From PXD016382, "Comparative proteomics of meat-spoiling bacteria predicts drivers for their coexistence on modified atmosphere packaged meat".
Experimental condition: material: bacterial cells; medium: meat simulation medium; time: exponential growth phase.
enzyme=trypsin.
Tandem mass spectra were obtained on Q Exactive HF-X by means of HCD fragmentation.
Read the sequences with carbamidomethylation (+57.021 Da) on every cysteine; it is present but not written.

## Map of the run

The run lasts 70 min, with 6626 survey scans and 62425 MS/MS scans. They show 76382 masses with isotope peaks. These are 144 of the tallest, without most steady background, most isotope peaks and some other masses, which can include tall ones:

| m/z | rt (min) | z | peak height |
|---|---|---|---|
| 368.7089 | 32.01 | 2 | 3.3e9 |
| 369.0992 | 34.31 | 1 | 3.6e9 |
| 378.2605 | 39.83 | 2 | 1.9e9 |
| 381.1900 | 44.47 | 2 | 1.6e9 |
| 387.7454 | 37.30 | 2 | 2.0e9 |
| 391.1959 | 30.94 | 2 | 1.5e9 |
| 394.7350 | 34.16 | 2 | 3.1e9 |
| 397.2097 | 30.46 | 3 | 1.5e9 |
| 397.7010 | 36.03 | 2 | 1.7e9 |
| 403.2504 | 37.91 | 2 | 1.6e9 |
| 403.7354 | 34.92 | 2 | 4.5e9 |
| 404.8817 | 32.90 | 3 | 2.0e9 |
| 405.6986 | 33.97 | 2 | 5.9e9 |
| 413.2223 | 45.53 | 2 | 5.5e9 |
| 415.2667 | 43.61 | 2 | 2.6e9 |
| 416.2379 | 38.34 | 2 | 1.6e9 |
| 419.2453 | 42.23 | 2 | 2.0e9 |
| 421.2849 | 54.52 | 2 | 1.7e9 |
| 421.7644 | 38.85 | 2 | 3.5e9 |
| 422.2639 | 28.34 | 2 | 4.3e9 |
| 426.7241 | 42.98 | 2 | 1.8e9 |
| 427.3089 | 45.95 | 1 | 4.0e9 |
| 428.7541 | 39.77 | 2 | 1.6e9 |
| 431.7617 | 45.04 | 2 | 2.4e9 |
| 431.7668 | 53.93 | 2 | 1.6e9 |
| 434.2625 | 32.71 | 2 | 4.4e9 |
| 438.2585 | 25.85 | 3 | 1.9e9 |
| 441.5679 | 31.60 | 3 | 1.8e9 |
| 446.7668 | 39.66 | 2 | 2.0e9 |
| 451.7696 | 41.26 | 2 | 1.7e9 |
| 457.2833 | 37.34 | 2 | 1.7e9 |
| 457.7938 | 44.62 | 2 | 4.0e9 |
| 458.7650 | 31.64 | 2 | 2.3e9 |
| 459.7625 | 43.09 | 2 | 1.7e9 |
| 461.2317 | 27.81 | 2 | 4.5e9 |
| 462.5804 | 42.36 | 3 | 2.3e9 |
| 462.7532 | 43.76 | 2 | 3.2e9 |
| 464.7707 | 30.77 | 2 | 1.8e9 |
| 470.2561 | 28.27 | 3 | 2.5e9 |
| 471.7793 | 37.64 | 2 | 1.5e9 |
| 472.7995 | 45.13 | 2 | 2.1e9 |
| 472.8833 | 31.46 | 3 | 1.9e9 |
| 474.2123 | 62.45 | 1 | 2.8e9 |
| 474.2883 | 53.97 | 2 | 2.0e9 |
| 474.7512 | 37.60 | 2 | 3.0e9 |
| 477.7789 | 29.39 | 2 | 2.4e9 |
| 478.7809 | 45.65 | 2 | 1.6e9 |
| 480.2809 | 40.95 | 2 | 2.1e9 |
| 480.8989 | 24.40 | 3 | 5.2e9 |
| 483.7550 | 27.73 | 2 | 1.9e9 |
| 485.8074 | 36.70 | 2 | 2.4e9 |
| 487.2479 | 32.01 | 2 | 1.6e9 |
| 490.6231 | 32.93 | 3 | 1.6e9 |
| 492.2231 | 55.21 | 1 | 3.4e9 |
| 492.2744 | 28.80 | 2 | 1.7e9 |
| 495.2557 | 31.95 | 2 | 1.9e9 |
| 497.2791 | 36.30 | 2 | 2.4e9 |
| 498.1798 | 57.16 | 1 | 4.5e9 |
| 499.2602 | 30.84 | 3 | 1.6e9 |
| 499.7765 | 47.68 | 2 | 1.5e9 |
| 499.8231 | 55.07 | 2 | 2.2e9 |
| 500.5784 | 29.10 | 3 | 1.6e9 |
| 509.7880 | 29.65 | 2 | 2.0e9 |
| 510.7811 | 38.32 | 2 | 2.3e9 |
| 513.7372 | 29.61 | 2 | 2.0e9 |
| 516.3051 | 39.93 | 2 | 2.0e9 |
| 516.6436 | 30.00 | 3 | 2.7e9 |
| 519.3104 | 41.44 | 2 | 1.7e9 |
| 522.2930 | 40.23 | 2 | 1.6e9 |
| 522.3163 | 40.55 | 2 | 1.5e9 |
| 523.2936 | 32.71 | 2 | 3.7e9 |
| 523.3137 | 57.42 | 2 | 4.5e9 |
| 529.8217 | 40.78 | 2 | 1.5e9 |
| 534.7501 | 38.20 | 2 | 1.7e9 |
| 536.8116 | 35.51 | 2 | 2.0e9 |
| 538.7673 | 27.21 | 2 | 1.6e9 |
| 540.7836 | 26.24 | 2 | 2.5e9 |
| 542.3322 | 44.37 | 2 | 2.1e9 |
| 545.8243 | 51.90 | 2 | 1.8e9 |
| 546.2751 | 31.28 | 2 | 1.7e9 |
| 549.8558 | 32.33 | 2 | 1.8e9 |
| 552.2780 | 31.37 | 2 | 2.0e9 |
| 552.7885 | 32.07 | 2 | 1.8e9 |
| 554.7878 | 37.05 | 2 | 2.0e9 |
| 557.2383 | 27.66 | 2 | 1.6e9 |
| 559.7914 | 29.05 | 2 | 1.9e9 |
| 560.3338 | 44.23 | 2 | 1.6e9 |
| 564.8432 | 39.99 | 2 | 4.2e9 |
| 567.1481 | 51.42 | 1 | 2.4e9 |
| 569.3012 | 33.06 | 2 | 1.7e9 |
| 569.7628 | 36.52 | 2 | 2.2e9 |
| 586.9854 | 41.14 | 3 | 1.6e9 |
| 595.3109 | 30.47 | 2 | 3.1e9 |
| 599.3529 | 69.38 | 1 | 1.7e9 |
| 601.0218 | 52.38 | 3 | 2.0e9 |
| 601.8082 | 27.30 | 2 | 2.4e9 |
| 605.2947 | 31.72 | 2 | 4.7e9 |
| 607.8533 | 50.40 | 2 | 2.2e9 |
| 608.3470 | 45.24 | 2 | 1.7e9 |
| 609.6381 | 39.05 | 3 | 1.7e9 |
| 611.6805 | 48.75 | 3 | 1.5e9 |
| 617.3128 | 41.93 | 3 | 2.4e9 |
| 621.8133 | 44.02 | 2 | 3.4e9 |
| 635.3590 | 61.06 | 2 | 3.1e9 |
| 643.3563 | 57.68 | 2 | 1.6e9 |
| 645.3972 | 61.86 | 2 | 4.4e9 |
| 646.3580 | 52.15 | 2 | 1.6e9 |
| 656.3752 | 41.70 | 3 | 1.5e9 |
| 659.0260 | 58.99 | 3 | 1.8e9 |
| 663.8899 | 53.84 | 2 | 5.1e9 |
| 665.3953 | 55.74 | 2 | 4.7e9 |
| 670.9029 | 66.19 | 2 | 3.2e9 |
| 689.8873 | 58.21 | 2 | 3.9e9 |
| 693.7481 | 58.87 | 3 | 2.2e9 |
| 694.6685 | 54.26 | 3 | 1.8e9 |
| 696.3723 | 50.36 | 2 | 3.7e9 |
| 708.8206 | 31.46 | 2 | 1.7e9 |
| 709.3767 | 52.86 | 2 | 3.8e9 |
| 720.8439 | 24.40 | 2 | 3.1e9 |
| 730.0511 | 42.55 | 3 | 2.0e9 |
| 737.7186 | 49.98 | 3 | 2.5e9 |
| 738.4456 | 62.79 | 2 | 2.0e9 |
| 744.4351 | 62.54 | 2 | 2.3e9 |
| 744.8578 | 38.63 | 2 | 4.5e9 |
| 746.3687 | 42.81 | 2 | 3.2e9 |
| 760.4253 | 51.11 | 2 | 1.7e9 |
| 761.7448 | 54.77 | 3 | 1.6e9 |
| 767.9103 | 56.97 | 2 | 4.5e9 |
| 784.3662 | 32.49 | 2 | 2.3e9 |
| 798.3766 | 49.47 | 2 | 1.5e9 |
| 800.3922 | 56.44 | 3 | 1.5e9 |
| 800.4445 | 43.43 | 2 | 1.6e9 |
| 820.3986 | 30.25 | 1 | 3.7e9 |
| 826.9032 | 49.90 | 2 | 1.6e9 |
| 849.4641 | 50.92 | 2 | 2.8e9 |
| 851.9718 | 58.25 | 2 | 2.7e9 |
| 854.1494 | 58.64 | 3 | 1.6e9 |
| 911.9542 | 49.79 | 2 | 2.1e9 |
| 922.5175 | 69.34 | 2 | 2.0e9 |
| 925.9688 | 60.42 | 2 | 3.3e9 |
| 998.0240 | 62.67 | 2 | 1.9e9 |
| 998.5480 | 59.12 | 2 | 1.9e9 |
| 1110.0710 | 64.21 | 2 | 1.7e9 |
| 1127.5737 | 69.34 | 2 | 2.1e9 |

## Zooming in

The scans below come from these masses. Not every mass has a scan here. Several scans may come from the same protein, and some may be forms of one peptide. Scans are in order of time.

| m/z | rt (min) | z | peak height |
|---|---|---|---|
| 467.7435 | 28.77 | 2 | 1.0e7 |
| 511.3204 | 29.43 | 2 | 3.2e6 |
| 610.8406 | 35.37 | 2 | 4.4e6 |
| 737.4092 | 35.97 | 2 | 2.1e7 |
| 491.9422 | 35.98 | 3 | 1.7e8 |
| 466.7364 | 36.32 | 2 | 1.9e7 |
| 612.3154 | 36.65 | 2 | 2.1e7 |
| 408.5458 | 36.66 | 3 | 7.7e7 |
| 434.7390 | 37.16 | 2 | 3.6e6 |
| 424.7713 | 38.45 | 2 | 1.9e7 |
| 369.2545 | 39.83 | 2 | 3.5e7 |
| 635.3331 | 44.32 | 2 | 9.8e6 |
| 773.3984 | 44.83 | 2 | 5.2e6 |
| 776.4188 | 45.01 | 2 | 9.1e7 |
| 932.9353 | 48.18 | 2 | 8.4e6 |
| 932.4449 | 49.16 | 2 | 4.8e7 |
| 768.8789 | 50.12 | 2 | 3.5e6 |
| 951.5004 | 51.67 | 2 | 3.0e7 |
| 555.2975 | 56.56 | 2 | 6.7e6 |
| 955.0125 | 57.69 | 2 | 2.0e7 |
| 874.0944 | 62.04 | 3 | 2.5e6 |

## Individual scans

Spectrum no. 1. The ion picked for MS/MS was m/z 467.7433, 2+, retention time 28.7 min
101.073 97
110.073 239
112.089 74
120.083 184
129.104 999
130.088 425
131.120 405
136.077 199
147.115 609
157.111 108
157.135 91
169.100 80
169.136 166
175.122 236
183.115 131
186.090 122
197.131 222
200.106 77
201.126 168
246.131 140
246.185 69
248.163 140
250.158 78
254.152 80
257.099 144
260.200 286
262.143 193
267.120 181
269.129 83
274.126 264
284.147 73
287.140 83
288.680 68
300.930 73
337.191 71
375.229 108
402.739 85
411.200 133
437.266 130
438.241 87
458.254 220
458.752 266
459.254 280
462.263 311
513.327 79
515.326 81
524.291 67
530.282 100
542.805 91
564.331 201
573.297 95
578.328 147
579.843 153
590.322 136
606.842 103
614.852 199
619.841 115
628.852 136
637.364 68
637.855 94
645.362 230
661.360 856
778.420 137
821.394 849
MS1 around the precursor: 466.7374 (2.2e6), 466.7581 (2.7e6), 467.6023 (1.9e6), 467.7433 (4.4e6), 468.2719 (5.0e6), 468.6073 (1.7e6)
Sequence: ICAQSIDK
Est. probability: 99%
Other possibilities: -
Source protein: Allantoate deiminase (allC, A0AAW9JR08)
Ion assignments: 101.073 imm(Q), 129.104 y1-H2O+, 130.088 y1-NH3+, 147.115 y1+, 246.131 a2+, 262.143 y2+, 269.129 AQS-H2O internal, 274.126 b2+, 287.140 AQS internal, 375.229 y3+, 411.200 y7++, 462.263 y4+, 573.297 y5-NH3+, 590.322 y5+, 661.360 y6+, 821.394 y7+

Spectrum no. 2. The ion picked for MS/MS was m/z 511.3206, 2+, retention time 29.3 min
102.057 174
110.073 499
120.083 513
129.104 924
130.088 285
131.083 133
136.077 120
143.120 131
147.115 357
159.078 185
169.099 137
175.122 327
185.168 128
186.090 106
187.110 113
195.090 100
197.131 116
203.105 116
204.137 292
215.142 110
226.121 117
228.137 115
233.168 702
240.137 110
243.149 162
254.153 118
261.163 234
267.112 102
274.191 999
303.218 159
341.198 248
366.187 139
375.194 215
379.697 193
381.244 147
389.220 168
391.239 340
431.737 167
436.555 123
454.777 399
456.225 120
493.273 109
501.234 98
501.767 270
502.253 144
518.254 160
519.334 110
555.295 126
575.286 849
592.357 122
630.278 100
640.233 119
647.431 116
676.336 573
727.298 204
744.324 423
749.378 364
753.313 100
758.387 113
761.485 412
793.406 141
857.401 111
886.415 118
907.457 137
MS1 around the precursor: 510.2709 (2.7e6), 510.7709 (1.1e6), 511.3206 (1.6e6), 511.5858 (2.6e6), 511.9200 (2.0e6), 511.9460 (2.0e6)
Sequence: LFNKKPFK
Est. probability: 99%
Other possibilities: -
Source protein: Glucosamine-6-phosphate deaminase (nagB, A0AAW9K6A6)
Ion assignments: 120.083 imm(F), 129.104 y1-H2O+, 130.088 y1-NH3+, 147.115 y1+, 233.168 a2+, 243.149 b2-H2O+, 261.163 b2+, 381.244 y6++, 391.239 y3+, 454.777 y7++, 519.334 y4+, 647.431 y5+

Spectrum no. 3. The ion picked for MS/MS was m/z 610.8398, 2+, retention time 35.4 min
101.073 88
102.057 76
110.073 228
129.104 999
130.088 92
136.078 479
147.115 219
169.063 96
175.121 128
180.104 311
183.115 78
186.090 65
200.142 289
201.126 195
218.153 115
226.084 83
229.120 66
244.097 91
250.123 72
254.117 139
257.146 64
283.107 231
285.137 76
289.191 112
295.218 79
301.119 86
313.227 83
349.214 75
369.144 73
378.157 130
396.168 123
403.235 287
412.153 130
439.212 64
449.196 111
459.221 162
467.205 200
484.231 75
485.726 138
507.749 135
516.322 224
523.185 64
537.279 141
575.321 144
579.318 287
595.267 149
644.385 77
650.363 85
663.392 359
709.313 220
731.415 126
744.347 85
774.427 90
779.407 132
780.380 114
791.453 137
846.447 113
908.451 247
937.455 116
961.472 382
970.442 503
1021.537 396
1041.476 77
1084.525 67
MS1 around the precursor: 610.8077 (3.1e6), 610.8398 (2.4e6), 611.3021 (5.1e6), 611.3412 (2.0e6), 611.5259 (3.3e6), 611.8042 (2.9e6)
Sequence: AKLEEIGMTTK
Est. probability: 99%
Other possibilities: -
Source protein: Allantoate deiminase (allC, A0AAW9JR08)
Ion assignments: 102.057 imm(E), 129.104 y1-H2O+, 130.088 y1-NH3+, 147.115 y1+, 183.115 b2-NH3+, 200.142 b2+, 295.218 b3-H2O+, 313.227 b3+, 349.214 y3+, 537.279 y5+, 575.321 y10++, 650.363 y6+, 779.407 y7+, 908.451 y8+, 1021.537 y9+
Likely co-fragmented peptide: IM(+15.99)DDSGVEIAR (2+), giving 175.121 y1+, 644.385 y6+, 731.415 y7+, 846.447 y8+, 961.472 y9+

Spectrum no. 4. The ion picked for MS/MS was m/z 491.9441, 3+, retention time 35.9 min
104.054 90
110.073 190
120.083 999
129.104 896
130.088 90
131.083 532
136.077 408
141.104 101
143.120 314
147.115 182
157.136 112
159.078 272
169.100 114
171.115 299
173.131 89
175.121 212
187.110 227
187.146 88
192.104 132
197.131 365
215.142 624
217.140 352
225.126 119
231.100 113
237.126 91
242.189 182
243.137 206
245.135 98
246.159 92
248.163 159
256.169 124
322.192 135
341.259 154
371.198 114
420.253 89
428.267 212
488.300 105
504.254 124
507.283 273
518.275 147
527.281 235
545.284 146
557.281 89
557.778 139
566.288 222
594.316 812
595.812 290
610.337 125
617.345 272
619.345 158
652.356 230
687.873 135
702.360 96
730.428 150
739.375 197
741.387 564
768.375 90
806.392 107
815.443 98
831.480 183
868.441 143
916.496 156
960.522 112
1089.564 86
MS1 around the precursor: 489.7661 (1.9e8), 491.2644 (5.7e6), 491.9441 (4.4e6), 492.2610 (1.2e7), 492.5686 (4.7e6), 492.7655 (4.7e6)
Sequence: VALTEETIEANKR
Est. probability: 99%
Other possibilities: -
Source protein: Glucosamine-6-phosphate deaminase (nagB, A0AAW9K6A6)
Ion assignments: 143.120 a2+, 171.115 b2+, 175.121 y1+, 488.300 y4+, 545.284 y9++, 595.812 y10++, 617.345 y5+, 652.356 y11++, 687.873 y12++, 730.428 y6+, 831.480 y7+, 960.522 y8+, 1089.564 y9+

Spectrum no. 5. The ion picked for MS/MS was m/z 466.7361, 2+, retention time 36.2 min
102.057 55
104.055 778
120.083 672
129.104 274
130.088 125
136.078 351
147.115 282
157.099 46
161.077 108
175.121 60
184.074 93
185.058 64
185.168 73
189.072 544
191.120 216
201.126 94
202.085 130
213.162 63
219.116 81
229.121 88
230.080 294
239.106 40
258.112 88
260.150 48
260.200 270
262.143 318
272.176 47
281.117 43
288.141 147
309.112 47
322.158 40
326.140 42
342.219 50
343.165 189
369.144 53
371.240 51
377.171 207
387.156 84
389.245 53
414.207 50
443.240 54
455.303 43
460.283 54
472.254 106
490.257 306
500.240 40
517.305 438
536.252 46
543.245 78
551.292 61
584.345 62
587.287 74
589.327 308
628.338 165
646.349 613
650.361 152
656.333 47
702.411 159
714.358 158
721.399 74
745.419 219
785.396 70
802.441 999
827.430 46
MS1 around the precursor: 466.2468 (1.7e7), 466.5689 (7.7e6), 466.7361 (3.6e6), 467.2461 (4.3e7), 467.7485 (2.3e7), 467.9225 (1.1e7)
Sequence: FAYSM(+15.99)GIK
Est. probability: 99%
Other possibilities: -
Source protein: Glucosamine-6-phosphate deaminase (nagB, A0AAW9K6A6)
Ion assignments: 104.055 imm(M), 120.083 imm(F), 129.104 y1-H2O+, 130.088 y1-NH3+, 136.078 imm(Y), 147.115 y1+, 191.120 a2+, 219.116 b2+, 260.200 y2+, 551.292 y5+, 650.361 y6-CH4SO+, 714.358 y6+, 721.399 y7-CH4SO+, 785.396 y7+
Likely co-fragmented peptide: MGVEGAELK (2+), giving 189.072 b2+, 288.141 b3+, 389.245 y3+, 460.283 y4+, 517.305 y5+, 646.349 y6+, 745.419 y7+, 802.441 y8+

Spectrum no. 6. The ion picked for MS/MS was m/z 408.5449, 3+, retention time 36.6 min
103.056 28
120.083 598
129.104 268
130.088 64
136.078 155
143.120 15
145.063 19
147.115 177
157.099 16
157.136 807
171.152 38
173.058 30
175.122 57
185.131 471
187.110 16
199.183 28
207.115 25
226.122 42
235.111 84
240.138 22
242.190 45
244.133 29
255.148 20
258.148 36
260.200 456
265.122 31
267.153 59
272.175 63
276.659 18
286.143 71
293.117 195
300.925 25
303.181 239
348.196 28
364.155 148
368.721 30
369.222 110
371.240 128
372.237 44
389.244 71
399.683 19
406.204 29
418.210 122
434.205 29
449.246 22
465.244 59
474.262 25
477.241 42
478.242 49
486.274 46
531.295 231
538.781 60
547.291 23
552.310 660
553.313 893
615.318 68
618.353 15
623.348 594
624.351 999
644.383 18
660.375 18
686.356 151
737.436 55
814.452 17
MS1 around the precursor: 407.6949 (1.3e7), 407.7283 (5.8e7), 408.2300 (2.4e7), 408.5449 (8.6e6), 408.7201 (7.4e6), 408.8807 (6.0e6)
Sequence: FFDKAEDVPR
Est. probability: 90%
Other possibilities: -
Source protein: Glucosamine-6-phosphate deaminase (nagB, A0AAW9K6A6)
Ion assignments: 120.083 imm(F), 175.122 y1+, 255.148 y2-NH3+, 267.153 a2+, 272.175 y2+, 465.244 y8++, 486.274 y4+, 538.781 y9++, 615.318 y5+, 686.356 y6+, 814.452 y7+
Likely co-fragmented peptide: DGLLDQR (2+), giving 173.058 b2+, 286.143 b3+, 303.181 y2+, 418.210 y3+, 531.295 y4+, 644.383 y5+

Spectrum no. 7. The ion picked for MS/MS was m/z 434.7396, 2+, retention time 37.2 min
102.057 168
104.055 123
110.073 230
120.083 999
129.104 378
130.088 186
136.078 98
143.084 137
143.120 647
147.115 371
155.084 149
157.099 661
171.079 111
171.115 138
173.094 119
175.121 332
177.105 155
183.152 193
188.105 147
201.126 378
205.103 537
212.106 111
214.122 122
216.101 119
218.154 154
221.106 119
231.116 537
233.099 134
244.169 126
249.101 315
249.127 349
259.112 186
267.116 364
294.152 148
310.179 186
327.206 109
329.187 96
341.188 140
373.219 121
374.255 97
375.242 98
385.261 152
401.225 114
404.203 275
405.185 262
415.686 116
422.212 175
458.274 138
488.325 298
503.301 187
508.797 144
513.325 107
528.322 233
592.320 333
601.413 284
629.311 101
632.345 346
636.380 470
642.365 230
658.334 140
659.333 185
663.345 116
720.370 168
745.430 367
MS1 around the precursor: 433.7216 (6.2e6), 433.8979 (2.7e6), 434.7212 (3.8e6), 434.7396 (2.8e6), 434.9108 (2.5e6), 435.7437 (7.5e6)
Sequence: TMAAALYK
Est. probability: 90%
Other possibilities: -
Source protein: Allantoate deiminase (allC, A0AAW9JR08)
Ion assignments: 104.055 imm(M), 130.088 y1-NH3+, 136.078 imm(Y), 147.115 y1+, 205.103 a2+, 233.099 b2+, 310.179 y2+, 636.380 y6+

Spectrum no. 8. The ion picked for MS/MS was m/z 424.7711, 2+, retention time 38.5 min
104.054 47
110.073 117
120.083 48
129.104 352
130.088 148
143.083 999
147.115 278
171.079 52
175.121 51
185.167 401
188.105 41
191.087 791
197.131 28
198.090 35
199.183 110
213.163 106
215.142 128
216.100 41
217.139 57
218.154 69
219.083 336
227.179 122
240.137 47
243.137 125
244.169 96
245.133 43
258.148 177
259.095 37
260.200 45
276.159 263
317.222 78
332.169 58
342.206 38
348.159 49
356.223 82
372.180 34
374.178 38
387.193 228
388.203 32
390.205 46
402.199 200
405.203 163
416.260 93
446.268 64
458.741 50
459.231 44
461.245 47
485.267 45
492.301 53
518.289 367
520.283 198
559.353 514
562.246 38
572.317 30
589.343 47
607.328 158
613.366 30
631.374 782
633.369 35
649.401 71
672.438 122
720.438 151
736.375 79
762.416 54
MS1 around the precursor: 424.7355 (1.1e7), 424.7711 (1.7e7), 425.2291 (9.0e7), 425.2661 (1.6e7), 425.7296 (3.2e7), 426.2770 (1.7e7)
Sequence: KAFELIK
Est. probability: 98%
Other possibilities: -
Source protein: Glucosamine-6-phosphate deaminase (nagB, A0AAW9K6A6)
Ion assignments: 120.083 imm(F), 129.104 y1-H2O+, 130.088 y1-NH3+, 147.115 y1+, 260.200 y2+, 416.260 prec-NH3++, 459.231 b4-NH3+, 572.317 b5-NH3+, 589.343 b5+, 649.401 y5+, 720.438 y6+
Likely co-fragmented peptide: SMLLEEK (2+), giving 219.083 b2+, 276.159 y2+, 332.169 b3+, 405.203 y3+, 518.289 y4+, 631.374 y5+, 762.416 y6+

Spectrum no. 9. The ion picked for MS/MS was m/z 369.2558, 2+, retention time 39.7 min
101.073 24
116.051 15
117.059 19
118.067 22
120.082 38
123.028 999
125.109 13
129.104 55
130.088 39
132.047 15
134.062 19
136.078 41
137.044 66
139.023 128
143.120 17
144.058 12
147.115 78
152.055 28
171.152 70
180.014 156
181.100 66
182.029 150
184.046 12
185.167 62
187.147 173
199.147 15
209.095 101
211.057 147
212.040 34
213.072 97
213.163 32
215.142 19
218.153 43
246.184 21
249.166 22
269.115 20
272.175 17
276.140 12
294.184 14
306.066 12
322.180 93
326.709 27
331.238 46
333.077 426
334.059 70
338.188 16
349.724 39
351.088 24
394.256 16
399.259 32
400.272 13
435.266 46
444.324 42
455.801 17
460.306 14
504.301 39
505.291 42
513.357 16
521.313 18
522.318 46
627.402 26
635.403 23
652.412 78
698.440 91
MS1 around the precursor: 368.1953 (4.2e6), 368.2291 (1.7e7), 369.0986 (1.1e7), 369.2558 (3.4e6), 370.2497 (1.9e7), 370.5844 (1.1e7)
Sequence: no peptide assigned

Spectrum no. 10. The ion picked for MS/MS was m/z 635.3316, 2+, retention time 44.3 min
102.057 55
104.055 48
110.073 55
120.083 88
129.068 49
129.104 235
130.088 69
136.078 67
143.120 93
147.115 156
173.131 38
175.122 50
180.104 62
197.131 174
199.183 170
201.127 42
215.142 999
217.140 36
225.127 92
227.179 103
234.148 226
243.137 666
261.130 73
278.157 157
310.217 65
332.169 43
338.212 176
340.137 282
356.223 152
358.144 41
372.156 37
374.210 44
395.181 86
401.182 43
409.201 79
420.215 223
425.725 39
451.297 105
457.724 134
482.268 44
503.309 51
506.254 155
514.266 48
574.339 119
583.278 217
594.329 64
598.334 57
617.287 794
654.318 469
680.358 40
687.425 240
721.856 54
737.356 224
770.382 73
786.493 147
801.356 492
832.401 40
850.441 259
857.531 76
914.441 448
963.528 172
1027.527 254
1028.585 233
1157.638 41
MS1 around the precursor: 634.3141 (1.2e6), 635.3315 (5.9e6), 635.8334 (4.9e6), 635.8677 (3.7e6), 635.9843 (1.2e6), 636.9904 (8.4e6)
Sequence: EIILM(+15.99)AYGESK
Est. probability: 99%
Other possibilities: -
Source protein: Glucosamine-6-phosphate deaminase (nagB, A0AAW9K6A6)
Ion assignments: 102.057 a1+, 104.055 imm(M), 129.104 y1-H2O+, 130.088 y1-NH3+, 136.078 imm(Y), 147.115 y1+, 199.183 II-CO internal, 215.142 a2+, 225.127 b2-H2O+, 227.179 II internal, 234.148 y2+, 243.137 b2+, 261.130 LM(+15.99) internal, 332.169 LM(+15.99)A internal, 338.212 b3-H2O+, 356.223 b3+, 401.182 y7++, 420.215 y4+, 425.725 y8-CH4SO++, 451.297 b4-H2O+, 457.724 y8++, 482.268 y9-CH4SO++, 514.266 y9++, 583.278 y5+, 598.334 b5-H2O+, 654.318 y6+, 737.356 y7-CH4SO+, 801.356 y7+, 850.441 b7+, 914.441 y8+, 963.528 y9-CH4SO+, 1027.527 y9+

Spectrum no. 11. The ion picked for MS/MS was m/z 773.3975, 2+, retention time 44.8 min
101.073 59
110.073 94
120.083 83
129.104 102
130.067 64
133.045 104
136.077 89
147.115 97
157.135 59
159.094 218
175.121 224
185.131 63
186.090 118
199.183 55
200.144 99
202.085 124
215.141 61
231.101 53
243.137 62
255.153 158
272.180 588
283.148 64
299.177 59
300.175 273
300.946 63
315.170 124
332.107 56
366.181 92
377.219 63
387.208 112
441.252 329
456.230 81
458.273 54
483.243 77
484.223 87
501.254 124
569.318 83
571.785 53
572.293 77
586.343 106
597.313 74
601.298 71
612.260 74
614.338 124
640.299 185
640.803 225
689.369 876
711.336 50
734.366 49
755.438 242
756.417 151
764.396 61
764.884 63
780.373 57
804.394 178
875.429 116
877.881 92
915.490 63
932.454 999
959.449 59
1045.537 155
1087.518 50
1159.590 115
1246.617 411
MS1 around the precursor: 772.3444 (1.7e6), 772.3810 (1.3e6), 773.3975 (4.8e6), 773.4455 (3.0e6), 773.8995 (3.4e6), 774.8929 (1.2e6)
Sequence: WLSNIGADPTGGTTR
Est. probability: 99%
Other possibilities: -
Source protein: Allantoate deiminase (allC, A0AAW9JR08)
Ion assignments: 159.094 imm(W), 175.121 y1+, 202.085 SN internal, 272.180 a2+, 300.175 b2+, 315.170 LSN internal, 377.219 y3+, 387.208 b3+, 483.243 b4-H2O+, 484.223 b4-NH3+, 501.254 b4+, 571.785 y12-NH3++, 586.343 a5+, 597.313 b5-NH3+, 614.338 b5+, 689.369 y7+, 764.396 prec-H2O++, 764.884 prec-NH3++, 804.394 y8+, 875.429 y9+, 932.454 y10+, 1045.537 y11+, 1159.590 y12+, 1246.617 y13+

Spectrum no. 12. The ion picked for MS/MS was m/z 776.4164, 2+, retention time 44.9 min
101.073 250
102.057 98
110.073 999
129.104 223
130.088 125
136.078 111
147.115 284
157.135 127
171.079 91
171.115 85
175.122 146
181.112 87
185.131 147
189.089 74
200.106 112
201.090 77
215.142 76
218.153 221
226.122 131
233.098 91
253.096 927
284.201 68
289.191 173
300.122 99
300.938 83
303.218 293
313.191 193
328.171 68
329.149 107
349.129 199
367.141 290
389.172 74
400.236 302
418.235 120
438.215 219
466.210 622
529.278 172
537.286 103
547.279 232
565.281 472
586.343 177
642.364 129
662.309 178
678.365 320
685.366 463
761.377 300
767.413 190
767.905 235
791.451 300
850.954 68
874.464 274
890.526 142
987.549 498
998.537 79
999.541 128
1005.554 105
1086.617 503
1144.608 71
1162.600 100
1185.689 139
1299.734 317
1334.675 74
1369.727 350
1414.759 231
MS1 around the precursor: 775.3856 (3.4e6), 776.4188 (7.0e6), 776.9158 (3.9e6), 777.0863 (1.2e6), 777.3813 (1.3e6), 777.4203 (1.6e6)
Sequence: HDNVVLIVDEEAAK
Est. probability: 99%
Other possibilities: -
Source protein: Glucosamine-6-phosphate deaminase (nagB, A0AAW9K6A6)
Ion assignments: 102.057 imm(E), 110.073 imm(H), 129.104 y1-H2O+, 130.088 y1-NH3+, 147.115 y1+, 201.090 EA internal, 218.153 y2+, 253.096 b2+, 289.191 y3+, 329.149 DNV internal, 349.129 b3-H2O+, 367.141 b3+, 418.235 y4+, 438.215 a4+, 466.210 b4+, 537.286 a5+, 547.279 y5+, 565.281 b5+, 662.309 y6+, 678.365 b6+, 761.377 y7+, 767.413 prec-H2O++, 767.905 prec-NH3++, 791.451 b7+, 874.464 y8+, 890.526 b8+, 987.549 y9+, 1005.554 b9+, 1086.617 y10+, 1185.689 y11+, 1299.734 y12+, 1334.675 b12+, 1414.759 y13+
Likely co-fragmented peptide: LAQAEITMVPQTTNELPADKR (3+), giving 175.122 y1+, 185.131 b2+, 303.218 y2+, 313.191 b3+, 586.343 y5+, 1144.608 y10+, 1369.727 y12+

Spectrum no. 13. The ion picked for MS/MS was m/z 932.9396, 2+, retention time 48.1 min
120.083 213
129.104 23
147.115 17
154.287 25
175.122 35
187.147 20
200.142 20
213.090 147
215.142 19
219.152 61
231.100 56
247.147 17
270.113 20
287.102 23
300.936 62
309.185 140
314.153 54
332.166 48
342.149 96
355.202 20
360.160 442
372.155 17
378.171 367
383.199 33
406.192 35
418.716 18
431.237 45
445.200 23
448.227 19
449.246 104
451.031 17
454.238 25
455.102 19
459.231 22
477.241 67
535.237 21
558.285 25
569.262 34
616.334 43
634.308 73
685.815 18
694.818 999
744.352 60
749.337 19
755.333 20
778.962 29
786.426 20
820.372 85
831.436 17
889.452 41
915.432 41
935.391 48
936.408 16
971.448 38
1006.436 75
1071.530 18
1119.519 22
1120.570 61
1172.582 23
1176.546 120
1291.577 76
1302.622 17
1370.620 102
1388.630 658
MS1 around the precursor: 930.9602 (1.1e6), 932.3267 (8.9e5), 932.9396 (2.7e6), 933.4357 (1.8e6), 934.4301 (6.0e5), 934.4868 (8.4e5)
Sequence: ETFVPN(+0.98)GLADADVECAR
Est. probability: 99%
Other possibilities: -
Source protein: Glucosamine-6-phosphate deaminase (nagB, A0AAW9K6A6)
Ion assignments: 120.083 imm(F), 175.122 y1+, 213.090 b2-H2O+, 219.152 FV-CO internal, 231.100 b2+, 247.147 FV internal, 270.113 PN(+0.98)G internal, 360.160 b3-H2O+, 378.171 b3+, 383.199 PN(+0.98)GL internal, 406.192 y3+, 449.246 a4+, 454.238 PN(+0.98)GLA internal, 459.231 b4-H2O+, 477.241 b4+, 535.237 y4+, 569.262 PN(+0.98)GLAD internal, 634.308 y5+, 685.815 y13-H2O++, 694.818 y13++, 744.352 y14++, 749.337 y6+, 820.372 y7+, 1006.436 y9+, 1119.519 y10+, 1176.546 y11+, 1291.577 y12+, 1370.620 y13-H2O+, 1388.630 y13+

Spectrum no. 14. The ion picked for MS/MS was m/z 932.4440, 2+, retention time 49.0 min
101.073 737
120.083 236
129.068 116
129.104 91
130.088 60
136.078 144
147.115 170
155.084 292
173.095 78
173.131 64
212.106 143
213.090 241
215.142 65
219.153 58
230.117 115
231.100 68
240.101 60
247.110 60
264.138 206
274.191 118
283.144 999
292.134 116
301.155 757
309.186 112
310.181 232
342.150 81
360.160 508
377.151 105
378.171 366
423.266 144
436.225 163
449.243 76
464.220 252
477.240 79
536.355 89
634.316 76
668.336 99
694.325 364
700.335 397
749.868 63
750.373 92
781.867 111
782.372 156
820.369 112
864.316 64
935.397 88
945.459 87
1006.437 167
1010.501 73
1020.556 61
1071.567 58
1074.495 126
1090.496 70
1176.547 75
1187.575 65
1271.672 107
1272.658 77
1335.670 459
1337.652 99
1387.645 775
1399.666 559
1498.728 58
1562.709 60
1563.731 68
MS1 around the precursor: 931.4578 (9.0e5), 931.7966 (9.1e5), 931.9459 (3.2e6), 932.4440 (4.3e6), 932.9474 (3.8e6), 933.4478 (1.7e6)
Relative to scan 13, this peptide measures about 0.99 Da lighter. Recurring here: that scan's b2+, b3+, b4+, y7+, y9+ and y11+. Moved by the same mass, divided by the ion's charge: scan 13's y13+ to 1387.645, y13++ to 694.325.
Sequence: ETFVPNGLADADVECAR
Est. probability: 90%
Other possibilities: -
Source protein: Glucosamine-6-phosphate deaminase (nagB, A0AAW9K6A6)
Ion assignments: 120.083 imm(F), 213.090 b2-H2O+, 231.100 b2+, 360.160 b3-H2O+, 378.171 b3+, 449.243 a4+, 477.240 b4+, 694.325 y13++, 820.369 y7+, 935.397 y8+, 1006.437 y9+, 1176.547 y11+, 1387.645 y13+

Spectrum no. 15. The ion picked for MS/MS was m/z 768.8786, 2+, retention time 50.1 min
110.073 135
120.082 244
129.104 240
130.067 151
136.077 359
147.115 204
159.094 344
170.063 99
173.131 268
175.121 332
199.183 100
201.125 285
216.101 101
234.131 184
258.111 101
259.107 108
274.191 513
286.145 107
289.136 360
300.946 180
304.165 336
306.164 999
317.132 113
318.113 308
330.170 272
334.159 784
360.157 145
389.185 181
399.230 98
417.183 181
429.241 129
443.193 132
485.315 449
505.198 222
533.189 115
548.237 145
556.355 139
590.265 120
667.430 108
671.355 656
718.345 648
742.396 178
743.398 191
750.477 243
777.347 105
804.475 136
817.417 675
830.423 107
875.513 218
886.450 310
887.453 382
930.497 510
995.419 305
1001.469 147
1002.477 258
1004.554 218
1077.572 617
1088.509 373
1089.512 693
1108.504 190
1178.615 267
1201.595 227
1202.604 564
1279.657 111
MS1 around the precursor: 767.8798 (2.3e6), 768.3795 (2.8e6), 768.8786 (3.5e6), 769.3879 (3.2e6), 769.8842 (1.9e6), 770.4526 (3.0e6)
Sequence: SLEVISMAEEEGSR
Est. probability: 90%
Other possibilities: -
Source protein: Allantoate deiminase (allC, A0AAW9JR08)
Ion assignments: 173.131 a2+, 175.121 y1+, 201.125 b2+, 330.170 b3+, 429.241 b4+, 742.396 b7-H2O+, 777.347 y7+, 995.419 y9+, 1108.504 y10+

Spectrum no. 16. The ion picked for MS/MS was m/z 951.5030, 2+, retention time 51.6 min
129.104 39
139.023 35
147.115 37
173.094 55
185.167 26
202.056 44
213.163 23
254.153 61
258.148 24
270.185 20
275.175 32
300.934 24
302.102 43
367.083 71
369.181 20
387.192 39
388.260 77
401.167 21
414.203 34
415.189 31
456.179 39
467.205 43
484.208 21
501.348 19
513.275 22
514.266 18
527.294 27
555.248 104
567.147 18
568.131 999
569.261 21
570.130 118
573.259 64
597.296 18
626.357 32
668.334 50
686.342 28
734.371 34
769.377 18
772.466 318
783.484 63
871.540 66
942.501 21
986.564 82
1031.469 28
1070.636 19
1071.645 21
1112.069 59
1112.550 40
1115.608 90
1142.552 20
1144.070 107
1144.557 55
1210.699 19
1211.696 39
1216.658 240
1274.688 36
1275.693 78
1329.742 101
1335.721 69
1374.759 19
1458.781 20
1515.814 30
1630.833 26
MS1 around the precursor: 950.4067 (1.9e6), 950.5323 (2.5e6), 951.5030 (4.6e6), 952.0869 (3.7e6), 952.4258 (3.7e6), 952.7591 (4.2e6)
Sequence: ATVDGEITEDVPSSILQK
Est. probability: 99%
Other possibilities: -
Source protein: Glucosamine-6-phosphate deaminase (nagB, A0AAW9K6A6)
Ion assignments: 129.104 y1-H2O+, 147.115 y1+, 173.094 b2+, 254.153 b3-H2O+, 258.148 y2-NH3+, 275.175 y2+, 302.102 DGE internal, 369.181 b4-H2O+, 387.192 b4+, 388.260 y3+, 415.189 DGEI internal, 501.348 y4+, 555.248 b6-H2O+, 573.259 b6+, 626.357 PSSILQ internal, 668.334 b7-H2O+, 686.342 b7+, 769.377 b8-H2O+, 772.466 y7+, 871.540 y8+, 942.501 prec-H2O++, 986.564 y9+, 1031.469 b10+, 1115.608 y10+, 1216.658 y11+, 1329.742 y12+, 1458.781 y13+, 1515.814 y14+, 1630.833 y15+

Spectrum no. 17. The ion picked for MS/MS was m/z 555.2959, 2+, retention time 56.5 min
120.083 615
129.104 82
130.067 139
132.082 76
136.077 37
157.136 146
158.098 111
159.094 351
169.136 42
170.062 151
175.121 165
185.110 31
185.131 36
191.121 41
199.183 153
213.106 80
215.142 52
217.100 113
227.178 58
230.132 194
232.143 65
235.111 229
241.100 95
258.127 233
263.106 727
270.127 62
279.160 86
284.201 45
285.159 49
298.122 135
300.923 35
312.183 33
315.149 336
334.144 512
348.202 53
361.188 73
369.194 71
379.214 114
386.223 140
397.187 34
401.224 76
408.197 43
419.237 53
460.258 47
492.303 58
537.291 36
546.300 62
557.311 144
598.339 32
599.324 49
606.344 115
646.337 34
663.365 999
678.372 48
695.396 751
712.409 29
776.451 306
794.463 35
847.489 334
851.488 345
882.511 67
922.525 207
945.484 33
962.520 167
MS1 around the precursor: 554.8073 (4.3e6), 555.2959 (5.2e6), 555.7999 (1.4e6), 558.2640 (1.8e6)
Sequence: FDAIGNLFGR
Est. probability: 99%
Other possibilities: -
Source protein: Allantoate deiminase (allC, A0AAW9JR08)
Ion assignments: 120.083 imm(F), 157.136 AI-CO internal, 175.121 y1+, 185.131 AI internal, 232.143 y2+, 235.111 a2+, 263.106 b2+, 285.159 IGN internal, 334.144 b3+, 379.214 y3+, 492.303 y4+, 606.344 y5+, 646.337 y6-NH3+, 663.365 y6+, 776.451 y7+, 847.489 y8+, 945.484 y9-NH3+, 962.520 y9+
Likely co-fragmented peptide: WAGVPFYIR (2+), giving 258.127 b2+, 315.149 b3+, 598.339 y4+, 695.396 y5+, 794.463 y6+, 851.488 y7+, 922.525 y8+

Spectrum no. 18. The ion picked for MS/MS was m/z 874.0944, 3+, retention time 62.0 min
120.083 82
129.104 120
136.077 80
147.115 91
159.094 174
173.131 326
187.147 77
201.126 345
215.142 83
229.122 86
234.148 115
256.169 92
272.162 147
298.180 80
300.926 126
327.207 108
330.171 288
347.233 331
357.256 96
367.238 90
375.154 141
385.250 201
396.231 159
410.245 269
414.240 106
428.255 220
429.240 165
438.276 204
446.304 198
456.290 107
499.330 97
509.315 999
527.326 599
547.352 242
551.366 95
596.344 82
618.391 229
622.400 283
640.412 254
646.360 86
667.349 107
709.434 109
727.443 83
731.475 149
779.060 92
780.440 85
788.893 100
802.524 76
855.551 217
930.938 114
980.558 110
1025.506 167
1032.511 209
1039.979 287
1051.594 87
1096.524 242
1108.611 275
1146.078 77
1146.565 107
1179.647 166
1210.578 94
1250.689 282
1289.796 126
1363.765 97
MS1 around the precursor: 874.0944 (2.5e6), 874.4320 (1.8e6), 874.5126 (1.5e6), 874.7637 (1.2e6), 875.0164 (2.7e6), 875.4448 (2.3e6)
Against scan 15, this peptide measures about 1083.52 Da heavier. Shared peaks include scan 15's b2+, b3+ and b4+.
Sequence: SLEVISMAEEEGSRFPYAFWGSK
Est. probability: 85%
Other possibilities: something else - 15%
Ion assignments: 120.083 imm(F), 129.104 y1-H2O+, 136.077 imm(Y), 147.115 y1+, 159.094 imm(W), 173.131 a2+, 201.126 b2+, 234.148 y2+, 330.171 b3+, 429.240 b4+, 930.938 y16++, 1039.979 y18++, 1096.524 y19++, 1210.578 y21++

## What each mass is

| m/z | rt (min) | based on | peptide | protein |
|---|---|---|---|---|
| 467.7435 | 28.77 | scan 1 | ICAQSIDK | allC |
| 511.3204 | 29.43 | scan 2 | LFNKKPFK | nagB |
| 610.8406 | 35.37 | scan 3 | AKLEEIGMTTK | allC |
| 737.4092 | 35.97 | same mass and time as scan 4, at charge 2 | VALTEETIEANKR | nagB |
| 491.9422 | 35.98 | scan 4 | VALTEETIEANKR | nagB |
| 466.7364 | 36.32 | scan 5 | FAYSM(+15.99)GIK | nagB |
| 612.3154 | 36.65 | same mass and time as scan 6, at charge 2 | FFDKAEDVPR | nagB |
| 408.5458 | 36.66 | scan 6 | FFDKAEDVPR | nagB |
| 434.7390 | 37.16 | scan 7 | TMAAALYK | allC |
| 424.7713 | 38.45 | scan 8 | KAFELIK | nagB |
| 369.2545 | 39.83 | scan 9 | unassigned | - |
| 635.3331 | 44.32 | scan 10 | EIILM(+15.99)AYGESK | nagB |
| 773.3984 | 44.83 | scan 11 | WLSNIGADPTGGTTR | allC |
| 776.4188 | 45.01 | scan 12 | HDNVVLIVDEEAAK | nagB |
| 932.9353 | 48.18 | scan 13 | ETFVPN(+0.98)GLADADVECAR | nagB |
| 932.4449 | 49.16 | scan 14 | ETFVPNGLADADVECAR | nagB |
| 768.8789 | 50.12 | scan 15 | SLEVISMAEEEGSR | allC |
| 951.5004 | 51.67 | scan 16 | ATVDGEITEDVPSSILQK | nagB |
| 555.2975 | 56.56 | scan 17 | FDAIGNLFGR | allC |
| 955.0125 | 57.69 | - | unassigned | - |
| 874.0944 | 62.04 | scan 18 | SLEVISMAEEEGSRFPYAFWGSK | - |

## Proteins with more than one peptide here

- Scans 1, 3, 7, 11, 15 and 17: 6 peptides of Allantoate deiminase (allC, A0AAW9JR08). These scans cover residues 16-30, 46-66, 118-131, 246-253 and 400-407 of its 412 residues.
- Scans 2, 4, 5, 6, 8, 10, 12, 13, 14 and 16: 9 peptides of Glucosamine-6-phosphate deaminase (nagB, A0AAW9K6A6). These scans cover residues 15-21, 83-107, 146-176, 183-193 and 199-230 of its 234 residues.